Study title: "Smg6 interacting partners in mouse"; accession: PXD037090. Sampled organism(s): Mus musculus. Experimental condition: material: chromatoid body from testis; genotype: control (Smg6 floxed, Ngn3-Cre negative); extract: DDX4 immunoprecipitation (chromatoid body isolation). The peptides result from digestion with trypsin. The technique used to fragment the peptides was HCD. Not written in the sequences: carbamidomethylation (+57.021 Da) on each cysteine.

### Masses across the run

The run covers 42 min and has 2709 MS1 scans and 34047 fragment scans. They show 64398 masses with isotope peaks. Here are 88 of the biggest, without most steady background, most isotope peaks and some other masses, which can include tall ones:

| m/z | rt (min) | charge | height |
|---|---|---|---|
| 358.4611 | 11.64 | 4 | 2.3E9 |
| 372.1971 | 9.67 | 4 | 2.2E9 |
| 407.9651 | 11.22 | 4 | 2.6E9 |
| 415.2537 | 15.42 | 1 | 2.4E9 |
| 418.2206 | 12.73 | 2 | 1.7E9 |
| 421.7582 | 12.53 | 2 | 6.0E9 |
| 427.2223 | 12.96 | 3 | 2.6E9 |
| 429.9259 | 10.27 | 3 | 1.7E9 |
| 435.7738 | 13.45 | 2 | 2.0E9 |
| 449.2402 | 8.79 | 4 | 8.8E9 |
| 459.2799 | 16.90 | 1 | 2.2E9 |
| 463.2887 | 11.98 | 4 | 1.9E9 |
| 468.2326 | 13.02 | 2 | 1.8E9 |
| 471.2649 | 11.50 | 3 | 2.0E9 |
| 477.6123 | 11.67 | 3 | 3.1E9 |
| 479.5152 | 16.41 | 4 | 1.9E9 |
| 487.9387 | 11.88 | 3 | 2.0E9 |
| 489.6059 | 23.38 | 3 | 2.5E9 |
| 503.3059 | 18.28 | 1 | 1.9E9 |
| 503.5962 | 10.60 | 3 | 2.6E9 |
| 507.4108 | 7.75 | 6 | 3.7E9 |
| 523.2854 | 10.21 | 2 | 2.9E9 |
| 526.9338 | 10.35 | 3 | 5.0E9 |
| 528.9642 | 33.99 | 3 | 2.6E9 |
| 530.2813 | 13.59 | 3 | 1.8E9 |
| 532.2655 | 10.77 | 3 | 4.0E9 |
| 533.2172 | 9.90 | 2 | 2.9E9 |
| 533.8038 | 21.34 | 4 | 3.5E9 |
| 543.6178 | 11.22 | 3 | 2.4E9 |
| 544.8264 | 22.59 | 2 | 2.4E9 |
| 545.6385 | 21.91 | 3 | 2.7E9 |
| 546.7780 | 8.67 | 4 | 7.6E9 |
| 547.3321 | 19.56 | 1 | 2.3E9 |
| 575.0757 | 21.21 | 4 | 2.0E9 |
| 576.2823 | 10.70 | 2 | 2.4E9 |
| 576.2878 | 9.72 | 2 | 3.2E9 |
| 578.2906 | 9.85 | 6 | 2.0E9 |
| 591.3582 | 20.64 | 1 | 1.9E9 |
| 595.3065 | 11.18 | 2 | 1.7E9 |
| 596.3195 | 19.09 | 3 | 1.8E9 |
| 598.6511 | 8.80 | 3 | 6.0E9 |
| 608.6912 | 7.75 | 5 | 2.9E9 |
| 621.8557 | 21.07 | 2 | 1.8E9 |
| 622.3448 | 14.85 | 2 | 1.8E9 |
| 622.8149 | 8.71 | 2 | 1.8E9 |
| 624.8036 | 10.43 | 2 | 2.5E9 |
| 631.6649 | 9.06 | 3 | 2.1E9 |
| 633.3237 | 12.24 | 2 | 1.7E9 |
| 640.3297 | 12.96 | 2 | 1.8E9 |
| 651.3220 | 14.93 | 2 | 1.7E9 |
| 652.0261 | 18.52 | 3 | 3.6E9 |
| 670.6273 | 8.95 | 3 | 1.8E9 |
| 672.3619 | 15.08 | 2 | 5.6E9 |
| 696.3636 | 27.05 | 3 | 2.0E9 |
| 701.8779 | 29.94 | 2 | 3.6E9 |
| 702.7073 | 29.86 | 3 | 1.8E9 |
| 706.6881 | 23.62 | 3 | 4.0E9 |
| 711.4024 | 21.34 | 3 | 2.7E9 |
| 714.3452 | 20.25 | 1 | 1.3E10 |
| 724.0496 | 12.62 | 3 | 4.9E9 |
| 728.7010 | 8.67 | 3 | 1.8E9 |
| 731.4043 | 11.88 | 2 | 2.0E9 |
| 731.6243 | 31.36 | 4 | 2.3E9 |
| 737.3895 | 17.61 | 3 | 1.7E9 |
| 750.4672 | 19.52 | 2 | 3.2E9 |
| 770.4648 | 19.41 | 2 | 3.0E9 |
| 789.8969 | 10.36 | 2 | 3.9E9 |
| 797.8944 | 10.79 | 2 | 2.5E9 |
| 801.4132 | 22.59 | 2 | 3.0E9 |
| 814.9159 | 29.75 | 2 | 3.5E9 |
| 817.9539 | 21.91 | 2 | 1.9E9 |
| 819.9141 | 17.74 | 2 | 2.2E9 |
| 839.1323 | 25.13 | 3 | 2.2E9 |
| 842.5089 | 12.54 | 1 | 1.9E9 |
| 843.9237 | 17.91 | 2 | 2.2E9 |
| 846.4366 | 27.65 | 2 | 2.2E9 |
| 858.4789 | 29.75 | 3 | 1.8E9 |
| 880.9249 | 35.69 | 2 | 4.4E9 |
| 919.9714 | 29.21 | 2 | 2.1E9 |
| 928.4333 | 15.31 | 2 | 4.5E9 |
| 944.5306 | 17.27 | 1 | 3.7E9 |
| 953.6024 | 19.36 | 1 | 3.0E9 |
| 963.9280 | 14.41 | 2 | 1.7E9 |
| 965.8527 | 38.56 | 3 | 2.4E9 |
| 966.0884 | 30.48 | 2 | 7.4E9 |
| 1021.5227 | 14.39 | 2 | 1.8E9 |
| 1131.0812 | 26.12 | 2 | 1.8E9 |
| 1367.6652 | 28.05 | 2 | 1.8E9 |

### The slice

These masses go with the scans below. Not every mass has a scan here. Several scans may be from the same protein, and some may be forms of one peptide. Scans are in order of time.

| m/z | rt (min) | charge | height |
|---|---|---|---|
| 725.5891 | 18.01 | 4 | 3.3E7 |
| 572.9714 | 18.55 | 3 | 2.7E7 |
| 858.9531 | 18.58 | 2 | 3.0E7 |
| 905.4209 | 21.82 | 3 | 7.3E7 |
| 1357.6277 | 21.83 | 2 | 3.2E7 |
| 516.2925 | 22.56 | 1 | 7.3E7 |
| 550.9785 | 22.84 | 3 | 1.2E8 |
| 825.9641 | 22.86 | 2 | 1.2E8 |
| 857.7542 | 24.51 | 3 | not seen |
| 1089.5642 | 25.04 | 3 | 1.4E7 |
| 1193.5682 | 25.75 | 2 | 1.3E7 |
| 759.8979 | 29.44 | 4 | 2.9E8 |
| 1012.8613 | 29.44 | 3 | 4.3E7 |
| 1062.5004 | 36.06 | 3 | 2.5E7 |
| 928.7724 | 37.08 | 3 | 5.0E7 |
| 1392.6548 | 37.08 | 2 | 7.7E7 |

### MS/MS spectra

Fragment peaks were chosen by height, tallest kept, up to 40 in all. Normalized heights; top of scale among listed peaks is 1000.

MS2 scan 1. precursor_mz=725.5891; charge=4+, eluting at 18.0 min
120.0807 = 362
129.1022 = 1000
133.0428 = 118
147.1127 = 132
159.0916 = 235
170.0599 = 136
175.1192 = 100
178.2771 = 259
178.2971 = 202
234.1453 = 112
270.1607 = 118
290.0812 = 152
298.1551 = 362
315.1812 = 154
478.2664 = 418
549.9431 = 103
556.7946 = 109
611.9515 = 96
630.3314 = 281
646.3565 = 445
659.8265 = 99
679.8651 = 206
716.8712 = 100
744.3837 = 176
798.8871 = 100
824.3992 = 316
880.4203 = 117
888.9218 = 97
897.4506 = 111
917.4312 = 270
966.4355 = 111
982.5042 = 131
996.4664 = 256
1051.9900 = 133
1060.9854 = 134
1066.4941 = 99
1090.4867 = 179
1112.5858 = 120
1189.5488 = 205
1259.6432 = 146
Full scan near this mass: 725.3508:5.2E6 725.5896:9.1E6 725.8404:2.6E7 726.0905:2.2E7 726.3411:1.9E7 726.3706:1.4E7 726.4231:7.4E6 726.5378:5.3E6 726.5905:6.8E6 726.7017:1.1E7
Sequence: WKTSFEEGTGECEVFSKNHPAPFSK (99%)
Fragment matches:
m/z 120.0807: immonium F
m/z 129.1022: y(1)-H2O
m/z 133.0428: immonium C(cam)
m/z 147.1127: y(1)
m/z 159.0916: immonium W
m/z 234.1453: y(2)
m/z 290.0812: internal-EC
m/z 298.1551: b(2)-NH3
m/z 315.1812: b(2)
m/z 478.2664: y(4)
m/z 549.9431: y(14)^3
m/z 556.7946: y(10)^2
m/z 611.9515: y(16)^3
m/z 630.3314: y(11)^2
m/z 646.3565: y(6)
m/z 679.8651: y(12)^2
m/z 744.3837: y(13)^2
m/z 824.3992: y(14)^2
m/z 880.4203: y(8)-NH3
m/z 888.9218: y(15)^2
m/z 897.4506: y(8)
m/z 917.4312: y(16)^2
m/z 996.4664: y(18)^2
m/z 1051.9900: y(19)-H2O^2
m/z 1060.9854: y(19)^2
m/z 1066.4941: b(9)
m/z 1112.5858: y(10)
m/z 1259.6432: y(11)

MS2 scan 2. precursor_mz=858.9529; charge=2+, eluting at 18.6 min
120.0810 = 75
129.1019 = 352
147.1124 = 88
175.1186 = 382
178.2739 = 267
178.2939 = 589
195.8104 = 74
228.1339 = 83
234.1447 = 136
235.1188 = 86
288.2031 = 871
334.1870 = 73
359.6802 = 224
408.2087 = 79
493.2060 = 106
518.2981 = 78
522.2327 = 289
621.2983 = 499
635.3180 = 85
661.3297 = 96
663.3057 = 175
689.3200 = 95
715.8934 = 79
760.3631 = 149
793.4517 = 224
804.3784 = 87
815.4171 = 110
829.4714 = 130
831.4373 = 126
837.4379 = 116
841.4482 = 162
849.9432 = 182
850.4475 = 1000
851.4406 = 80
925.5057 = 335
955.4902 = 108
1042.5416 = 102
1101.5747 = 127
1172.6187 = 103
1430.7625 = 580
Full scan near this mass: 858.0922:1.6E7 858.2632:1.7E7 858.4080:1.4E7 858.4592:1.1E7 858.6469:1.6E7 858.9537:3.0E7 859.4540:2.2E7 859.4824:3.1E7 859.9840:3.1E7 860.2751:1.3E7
Sequence: RSVMAAAQVAGLNCLR (90%)
Fragment matches:
m/z 175.1186: y(1)
m/z 228.1339: internal-VAG
m/z 288.2031: y(2)
m/z 408.2087: b(8)^2
m/z 815.4171: b(8)
m/z 849.9432: precursor-H2O^2
m/z 850.4475: precursor-NH3^2
m/z 1042.5416: b(11)
m/z 1101.5747: y(10)
m/z 1172.6187: y(11)

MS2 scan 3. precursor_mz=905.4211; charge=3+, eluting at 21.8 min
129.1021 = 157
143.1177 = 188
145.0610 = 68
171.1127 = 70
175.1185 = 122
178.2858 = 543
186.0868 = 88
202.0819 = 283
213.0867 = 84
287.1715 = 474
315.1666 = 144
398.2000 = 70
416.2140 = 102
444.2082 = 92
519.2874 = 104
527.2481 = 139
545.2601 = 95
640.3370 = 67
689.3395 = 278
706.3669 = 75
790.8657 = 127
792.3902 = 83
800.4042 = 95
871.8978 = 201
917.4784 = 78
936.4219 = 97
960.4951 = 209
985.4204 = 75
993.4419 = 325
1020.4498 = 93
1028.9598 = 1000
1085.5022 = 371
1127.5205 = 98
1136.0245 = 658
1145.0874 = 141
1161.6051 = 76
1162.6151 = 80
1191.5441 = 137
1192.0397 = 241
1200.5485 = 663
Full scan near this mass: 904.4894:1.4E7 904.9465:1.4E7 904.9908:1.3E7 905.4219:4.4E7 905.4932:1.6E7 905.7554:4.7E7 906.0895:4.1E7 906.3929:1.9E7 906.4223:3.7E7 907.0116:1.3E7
Sequence: SGGIETIANEYSDRCTPACISLGSR (99%)
Fragment matches:
m/z 143.1177: internal-GI-CO
m/z 145.0610: b(2)
m/z 171.1127: internal-GI
m/z 175.1185: y(1)
m/z 186.0868: internal-AN
m/z 202.0819: b(3)
m/z 287.1715: a(4)
m/z 315.1666: b(4)
m/z 416.2140: a(5)
m/z 444.2082: b(5)
m/z 519.2874: y(5)
m/z 527.2481: b(6)-H2O
m/z 545.2601: b(6)
m/z 689.3395: y(12)^2
m/z 871.8978: y(15)^2
m/z 936.4219: y(16)^2
m/z 960.4951: y(9)
m/z 993.4419: y(17)^2
m/z 1020.4498: y(18)-NH3^2
m/z 1028.9598: y(18)^2
m/z 1085.5022: y(19)^2
m/z 1127.5205: y(20)-NH3^2
m/z 1136.0245: y(20)^2
m/z 1191.5441: y(21)-H2O^2
m/z 1192.0397: y(21)-NH3^2
m/z 1200.5485: y(21)^2

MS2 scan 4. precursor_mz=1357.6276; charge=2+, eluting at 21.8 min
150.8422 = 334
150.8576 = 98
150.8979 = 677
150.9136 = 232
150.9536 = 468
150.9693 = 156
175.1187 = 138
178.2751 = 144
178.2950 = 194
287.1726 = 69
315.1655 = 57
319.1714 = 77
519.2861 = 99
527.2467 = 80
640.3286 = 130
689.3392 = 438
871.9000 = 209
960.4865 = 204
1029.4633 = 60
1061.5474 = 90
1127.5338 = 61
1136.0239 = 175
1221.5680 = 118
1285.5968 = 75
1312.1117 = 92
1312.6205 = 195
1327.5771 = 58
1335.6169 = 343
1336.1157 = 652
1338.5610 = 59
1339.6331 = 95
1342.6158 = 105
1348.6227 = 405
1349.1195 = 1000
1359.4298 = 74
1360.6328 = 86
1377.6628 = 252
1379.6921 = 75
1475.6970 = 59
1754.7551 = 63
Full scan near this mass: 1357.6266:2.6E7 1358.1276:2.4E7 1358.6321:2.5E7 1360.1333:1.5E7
Same neutral mass as scan 3, at another charge and at about the same time. Shared peaks include that scan's b(4), y(1), y(5), y(9), y(12)^2, y(15)^2 and y(20)^2.
Sequence: SGGIETIANEYSDRCTPACISLGSR (90%)
Fragment matches:
m/z 175.1187: y(1)
m/z 287.1726: a(4)
m/z 315.1655: b(4)
m/z 319.1714: y(3)
m/z 519.2861: y(5)
m/z 527.2467: b(6)-H2O
m/z 640.3286: b(7)-H2O
m/z 689.3392: y(12)^2
m/z 871.9000: y(15)^2
m/z 960.4865: y(9)
m/z 1061.5474: y(10)
m/z 1136.0239: y(20)^2
m/z 1221.5680: y(11)
m/z 1285.5968: y(23)^2
m/z 1348.6227: precursor-H2O^2
m/z 1349.1195: precursor-NH3^2
m/z 1360.6328: y(12)-NH3
m/z 1377.6628: y(12)
m/z 1754.7551: b(16)

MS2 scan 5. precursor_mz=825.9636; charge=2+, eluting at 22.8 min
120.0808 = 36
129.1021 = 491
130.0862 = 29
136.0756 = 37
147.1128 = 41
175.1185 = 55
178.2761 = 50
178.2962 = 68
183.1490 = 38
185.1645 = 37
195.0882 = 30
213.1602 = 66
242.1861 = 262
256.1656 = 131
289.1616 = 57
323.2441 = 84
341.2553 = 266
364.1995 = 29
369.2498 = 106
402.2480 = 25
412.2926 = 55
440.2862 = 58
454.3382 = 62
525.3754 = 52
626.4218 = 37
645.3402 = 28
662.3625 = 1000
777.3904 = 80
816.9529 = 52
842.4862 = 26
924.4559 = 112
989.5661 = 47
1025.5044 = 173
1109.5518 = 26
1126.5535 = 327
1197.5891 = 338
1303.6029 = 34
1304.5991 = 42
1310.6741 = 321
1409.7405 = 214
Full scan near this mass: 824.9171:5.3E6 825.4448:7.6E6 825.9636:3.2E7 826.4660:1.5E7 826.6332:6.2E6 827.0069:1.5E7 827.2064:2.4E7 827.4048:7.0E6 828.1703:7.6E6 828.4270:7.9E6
Sequence: LKVLATTFDPYLGGR (99%)
Fragment matches:
m/z 120.0808: immonium F
m/z 136.0756: immonium Y
m/z 175.1185: y(1)
m/z 185.1645: internal-VL-CO
m/z 213.1602: internal-VL
m/z 242.1861: b(2)
m/z 289.1616: y(3)
m/z 323.2441: b(3)-H2O
m/z 341.2553: b(3)
m/z 402.2480: y(4)
m/z 412.2926: internal-KVLA
m/z 454.3382: b(4)
m/z 525.3754: b(5)
m/z 626.4218: b(6)
m/z 645.3402: y(6)-NH3
m/z 662.3625: y(6)
m/z 777.3904: y(7)
m/z 816.9529: precursor-H2O^2
m/z 924.4559: y(8)
m/z 989.5661: b(9)
m/z 1025.5044: y(9)
m/z 1126.5535: y(10)
m/z 1197.5891: y(11)
m/z 1310.6741: y(12)
m/z 1409.7405: y(13)

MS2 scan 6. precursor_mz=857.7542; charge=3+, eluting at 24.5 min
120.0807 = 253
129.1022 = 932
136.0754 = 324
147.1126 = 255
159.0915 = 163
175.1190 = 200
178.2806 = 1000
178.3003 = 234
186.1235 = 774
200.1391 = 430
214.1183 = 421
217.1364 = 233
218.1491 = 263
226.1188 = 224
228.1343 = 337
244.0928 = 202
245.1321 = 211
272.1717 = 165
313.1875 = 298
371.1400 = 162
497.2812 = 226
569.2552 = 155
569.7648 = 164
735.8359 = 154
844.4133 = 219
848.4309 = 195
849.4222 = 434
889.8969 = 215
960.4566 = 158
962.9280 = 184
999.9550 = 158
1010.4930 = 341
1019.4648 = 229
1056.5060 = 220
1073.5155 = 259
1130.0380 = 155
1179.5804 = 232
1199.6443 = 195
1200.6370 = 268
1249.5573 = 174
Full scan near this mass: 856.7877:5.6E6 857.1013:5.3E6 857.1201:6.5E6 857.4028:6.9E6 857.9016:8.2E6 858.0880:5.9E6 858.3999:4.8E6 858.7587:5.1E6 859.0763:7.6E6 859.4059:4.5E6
Sequence: NVVFIDMGHSAYQVSVCAFNKGK (90%)
Fragment matches:
m/z 120.0807: immonium F
m/z 129.1022: y(1)-H2O
m/z 136.0754: immonium Y
m/z 147.1126: y(1)
m/z 186.1235: a(2)
m/z 214.1183: b(2)
m/z 313.1875: b(3)
m/z 999.9550: y(18)^2
m/z 1056.5060: y(19)^2
m/z 1130.0380: y(20)^2
m/z 1179.5804: y(21)^2

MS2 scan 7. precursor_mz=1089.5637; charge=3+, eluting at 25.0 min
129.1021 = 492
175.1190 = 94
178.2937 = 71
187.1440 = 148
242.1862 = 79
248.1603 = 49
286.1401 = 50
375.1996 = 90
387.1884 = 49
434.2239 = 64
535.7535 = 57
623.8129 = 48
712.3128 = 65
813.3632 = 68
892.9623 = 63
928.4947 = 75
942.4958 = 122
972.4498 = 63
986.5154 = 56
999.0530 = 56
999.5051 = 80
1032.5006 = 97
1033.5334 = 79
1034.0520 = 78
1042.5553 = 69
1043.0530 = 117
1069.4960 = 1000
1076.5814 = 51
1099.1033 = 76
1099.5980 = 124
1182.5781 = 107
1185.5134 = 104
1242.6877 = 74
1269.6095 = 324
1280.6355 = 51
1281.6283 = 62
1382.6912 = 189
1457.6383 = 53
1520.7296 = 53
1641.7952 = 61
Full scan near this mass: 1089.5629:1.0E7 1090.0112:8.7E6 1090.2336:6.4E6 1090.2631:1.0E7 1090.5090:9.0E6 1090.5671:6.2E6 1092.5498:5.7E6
Sequence: LKETSENALKKPVADCVISIPSFFTDAER as its M+1 isotope (90%)
Fragment matches:
m/z 175.1190: y(1)
m/z 242.1862: b(2)
m/z 286.1401: internal-VAD
m/z 375.1996: y(3)
m/z 892.9623: b(16)^2
m/z 942.4958: b(17)^2
m/z 972.4498: y(8)
m/z 986.5154: b(9)
m/z 1034.0520: b(19)-NH3^2
m/z 1042.5553: b(19)^2
m/z 1043.0530: b(19)^2+i
m/z 1069.4960: y(9)
m/z 1099.1033: b(20)^2
m/z 1099.5980: b(20)^2+i
m/z 1182.5781: y(10)
m/z 1269.6095: y(11)
m/z 1382.6912: y(12)
m/z 1641.7952: y(14)

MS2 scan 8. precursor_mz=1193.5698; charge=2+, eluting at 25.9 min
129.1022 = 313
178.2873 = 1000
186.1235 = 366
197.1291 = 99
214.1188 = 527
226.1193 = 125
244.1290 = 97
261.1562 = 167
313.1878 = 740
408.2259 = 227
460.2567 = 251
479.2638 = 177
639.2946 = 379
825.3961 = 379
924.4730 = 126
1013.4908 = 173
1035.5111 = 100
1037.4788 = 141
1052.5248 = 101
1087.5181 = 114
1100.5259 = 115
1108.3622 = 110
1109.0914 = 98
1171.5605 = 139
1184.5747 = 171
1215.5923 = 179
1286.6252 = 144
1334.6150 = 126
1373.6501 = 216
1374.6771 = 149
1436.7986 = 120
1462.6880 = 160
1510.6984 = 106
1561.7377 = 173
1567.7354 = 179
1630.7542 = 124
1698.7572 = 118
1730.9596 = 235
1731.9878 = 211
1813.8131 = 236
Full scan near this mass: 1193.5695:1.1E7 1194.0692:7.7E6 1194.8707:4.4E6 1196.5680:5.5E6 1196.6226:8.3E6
Relative to scan 6, this peptide measures about 185.12 Da lighter. The peaks in common include scan 6's b(2) and b(3). Moved by the same mass, divided by the ion's charge: scan 6's y(20)^2 to 1037.4788 (y(18)^2 here).
Sequence: NVVFIDMGHSAYQVSVCAFNK (99%)
Fragment matches:
m/z 129.1022: y(1)-H2O
m/z 186.1235: a(2)
m/z 214.1188: b(2)
m/z 244.1290: y(2)-NH3
m/z 261.1562: y(2)
m/z 313.1878: b(3)
m/z 408.2259: y(3)
m/z 460.2567: b(4)
m/z 479.2638: y(4)
m/z 639.2946: y(5)
m/z 825.3961: y(7)
m/z 924.4730: y(8)
m/z 1013.4908: b(9)
m/z 1037.4788: y(18)^2
m/z 1052.5248: y(9)
m/z 1100.5259: b(10)
m/z 1171.5605: b(11)
m/z 1184.5747: precursor-H2O^2
m/z 1215.5923: y(10)
m/z 1286.6252: y(11)
m/z 1334.6150: b(12)
m/z 1373.6501: y(12)
m/z 1462.6880: b(13)
m/z 1510.6984: y(13)
m/z 1561.7377: b(14)
m/z 1567.7354: y(14)
m/z 1630.7542: b(15)-H2O
m/z 1698.7572: y(15)
m/z 1813.8131: y(16)

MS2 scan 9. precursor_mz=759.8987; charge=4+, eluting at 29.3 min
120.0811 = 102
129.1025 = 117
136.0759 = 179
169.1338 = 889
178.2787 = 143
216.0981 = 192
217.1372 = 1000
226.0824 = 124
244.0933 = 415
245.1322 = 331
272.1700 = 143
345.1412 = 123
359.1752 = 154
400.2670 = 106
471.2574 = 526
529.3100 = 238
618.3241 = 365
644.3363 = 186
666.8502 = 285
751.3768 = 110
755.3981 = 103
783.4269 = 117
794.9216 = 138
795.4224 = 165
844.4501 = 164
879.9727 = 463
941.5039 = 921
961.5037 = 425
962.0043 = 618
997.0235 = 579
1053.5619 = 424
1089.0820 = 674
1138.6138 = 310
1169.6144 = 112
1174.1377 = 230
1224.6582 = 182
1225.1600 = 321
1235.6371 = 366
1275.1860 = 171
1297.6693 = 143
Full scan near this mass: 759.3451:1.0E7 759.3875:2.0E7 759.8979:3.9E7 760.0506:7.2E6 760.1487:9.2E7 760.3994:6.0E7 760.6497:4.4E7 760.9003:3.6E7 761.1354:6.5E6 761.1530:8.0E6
Sequence: LMNETTAVALAYGIYKQDLPSLDEKPR (99%)
Fragment matches:
m/z 136.0759: immonium Y
m/z 216.0981: internal-NE-CO
m/z 217.1372: a(2)
m/z 226.0824: internal-NE-H2O
m/z 244.0933: internal-NE
m/z 245.1322: b(2)
m/z 272.1700: y(2)
m/z 345.1412: internal-NET
m/z 359.1752: b(3)
m/z 400.2670: y(3)
m/z 471.2574: y(8)^2
m/z 529.3100: y(4)
m/z 644.3363: y(5)
m/z 755.3981: precursor-H2O^4
m/z 794.9216: y(13)^2
m/z 795.4224: y(13)^2+i
m/z 844.4501: y(7)
m/z 879.9727: y(15)^2
m/z 941.5039: y(8)
m/z 961.5037: y(16)^2
m/z 962.0043: y(16)^2+i
m/z 997.0235: y(17)^2
m/z 1053.5619: y(18)^2
m/z 1089.0820: y(19)^2
m/z 1138.6138: y(20)^2
m/z 1169.6144: y(10)
m/z 1174.1377: y(21)^2
m/z 1224.6582: y(22)^2
m/z 1225.1600: y(22)^2+i
m/z 1275.1860: y(23)^2
m/z 1297.6693: y(11)

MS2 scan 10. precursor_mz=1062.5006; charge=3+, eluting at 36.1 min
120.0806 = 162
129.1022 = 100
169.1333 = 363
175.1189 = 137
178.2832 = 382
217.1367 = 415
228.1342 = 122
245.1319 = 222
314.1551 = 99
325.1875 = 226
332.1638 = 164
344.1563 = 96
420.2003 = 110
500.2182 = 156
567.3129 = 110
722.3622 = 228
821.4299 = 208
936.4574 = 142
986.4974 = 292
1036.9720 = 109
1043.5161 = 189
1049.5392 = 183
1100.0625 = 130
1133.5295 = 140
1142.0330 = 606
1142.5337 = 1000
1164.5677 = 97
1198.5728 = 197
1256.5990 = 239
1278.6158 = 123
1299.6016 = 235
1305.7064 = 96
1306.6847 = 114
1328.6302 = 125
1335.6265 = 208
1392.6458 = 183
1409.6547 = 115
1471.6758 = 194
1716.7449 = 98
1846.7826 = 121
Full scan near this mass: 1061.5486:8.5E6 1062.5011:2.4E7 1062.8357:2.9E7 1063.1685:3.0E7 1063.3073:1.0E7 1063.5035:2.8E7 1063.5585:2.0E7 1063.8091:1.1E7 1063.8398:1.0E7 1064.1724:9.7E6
Sequence: LMSANASDLPLNIECFMNDLDVSSKMNR (99%)
Fragment matches:
m/z 120.0806: immonium F
m/z 175.1189: y(1)
m/z 217.1367: a(2)
m/z 228.1342: internal-LN
m/z 245.1319: b(2)
m/z 314.1551: b(3)-H2O
m/z 325.1875: internal-PLN
m/z 332.1638: b(3)
m/z 344.1563: internal-SANA
m/z 420.2003: y(3)
m/z 500.2182: b(5)-NH3
m/z 567.3129: internal-PLNIE
m/z 722.3622: y(6)
m/z 821.4299: y(7)
m/z 936.4574: y(8)
m/z 1036.9720: y(17)^2
m/z 1049.5392: y(9)
m/z 1142.0330: y(19)^2
m/z 1142.5337: y(19)^2+i
m/z 1164.5677: y(10)
m/z 1198.5728: y(20)^2
m/z 1278.6158: y(11)
m/z 1299.6016: y(22)^2
m/z 1409.6547: y(12)
m/z 1716.7449: y(14)

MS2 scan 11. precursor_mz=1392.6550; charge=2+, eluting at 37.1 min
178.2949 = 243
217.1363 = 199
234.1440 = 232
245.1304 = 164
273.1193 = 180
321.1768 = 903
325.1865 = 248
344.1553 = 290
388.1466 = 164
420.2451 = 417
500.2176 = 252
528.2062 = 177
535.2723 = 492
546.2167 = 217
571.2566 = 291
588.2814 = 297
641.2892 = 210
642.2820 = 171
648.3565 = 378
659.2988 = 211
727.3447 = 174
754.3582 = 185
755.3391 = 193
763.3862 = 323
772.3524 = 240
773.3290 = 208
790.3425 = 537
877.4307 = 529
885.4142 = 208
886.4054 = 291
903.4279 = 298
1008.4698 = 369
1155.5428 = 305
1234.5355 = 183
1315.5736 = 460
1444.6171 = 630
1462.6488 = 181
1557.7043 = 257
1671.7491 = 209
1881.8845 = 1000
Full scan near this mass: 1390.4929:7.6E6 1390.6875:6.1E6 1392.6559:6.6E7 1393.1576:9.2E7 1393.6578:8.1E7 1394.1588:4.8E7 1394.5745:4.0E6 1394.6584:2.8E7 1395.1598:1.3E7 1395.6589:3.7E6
Relative to scan 10, this peptide measures about 401.18 Da lighter. Recurring here: scan 10's b(2). Moved by the same mass: that scan's y(6) to 321.1768 (y(3) here), y(7) to 420.2451 (y(4) here), y(8) to 535.2723 (y(5) here), y(9) to 648.3565 (y(6) here), y(10) to 763.3862 (y(7) here).
Sequence: LMSANASDLPLNIECFMNDLDVSSK (90%)
Fragment matches:
m/z 217.1363: a(2)
m/z 234.1440: y(2)
m/z 245.1304: b(2)
m/z 273.1193: internal-SAN
m/z 321.1768: y(3)
m/z 325.1865: internal-PLN
m/z 344.1553: internal-SANA
m/z 388.1466: internal-NASD
m/z 420.2451: y(4)
m/z 500.2176: b(5)-NH3
m/z 535.2723: y(5)
m/z 571.2566: b(6)-NH3
m/z 588.2814: b(6)
m/z 648.3565: y(6)
m/z 727.3447: internal-PLNIEC
m/z 763.3862: y(7)
m/z 790.3425: b(8)
m/z 877.4307: y(8)
m/z 885.4142: b(9)-H2O
m/z 886.4054: b(9)-NH3
m/z 903.4279: b(9)
m/z 1008.4698: y(9)
m/z 1155.5428: y(10)
m/z 1315.5736: y(11)
m/z 1444.6171: y(12)
m/z 1557.7043: y(13)
m/z 1671.7491: y(14)
m/z 1881.8845: y(16)

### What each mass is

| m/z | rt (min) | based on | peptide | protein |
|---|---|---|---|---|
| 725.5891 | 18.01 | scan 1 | WKTSFEEGTGECEVFSKNHPAPFSK | Hspa4l |
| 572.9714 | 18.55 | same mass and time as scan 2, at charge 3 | RSVMAAAQVAGLNCLR | Hspa4l |
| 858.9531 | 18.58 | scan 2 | RSVMAAAQVAGLNCLR | Hspa4l |
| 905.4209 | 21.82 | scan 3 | SGGIETIANEYSDRCTPACISLGSR | Hspa4l |
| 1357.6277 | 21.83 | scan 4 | SGGIETIANEYSDRCTPACISLGSR | Hspa4l |
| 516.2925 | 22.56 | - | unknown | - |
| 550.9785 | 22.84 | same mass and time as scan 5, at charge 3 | LKVLATTFDPYLGGR | Hspa4l |
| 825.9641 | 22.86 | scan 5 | LKVLATTFDPYLGGR | Hspa4l |
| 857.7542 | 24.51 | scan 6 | NVVFIDMGHSAYQVSVCAFNKGK | Hspa4l |
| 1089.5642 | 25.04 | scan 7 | LKETSENALKKPVADCVISIPSFFTDAER as its M+1 isotope | Hspa4l |
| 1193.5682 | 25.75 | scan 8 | NVVFIDMGHSAYQVSVCAFNK | Hspa4l |
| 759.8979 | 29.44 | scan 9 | LMNETTAVALAYGIYKQDLPSLDEKPR | Hspa4l |
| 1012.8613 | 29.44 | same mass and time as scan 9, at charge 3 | LMNETTAVALAYGIYKQDLPSLDEKPR | Hspa4l |
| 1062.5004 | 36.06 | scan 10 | LMSANASDLPLNIECFMNDLDVSSKMNR | Hspa4l |
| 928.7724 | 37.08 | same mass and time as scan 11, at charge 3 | LMSANASDLPLNIECFMNDLDVSSK | Hspa4l |
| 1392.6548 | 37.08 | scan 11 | LMSANASDLPLNIECFMNDLDVSSK | Hspa4l |

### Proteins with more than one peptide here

- Scans 1, 2, 3, 4, 5, 6, 7, 8, 9, 10 and 11: 10 peptides of Heat shock 70 kDa protein 4L (Hspa4l, P48722). These scans cover residues 20-44, 125-234, 276-303 and 406-430 of its 838 residues.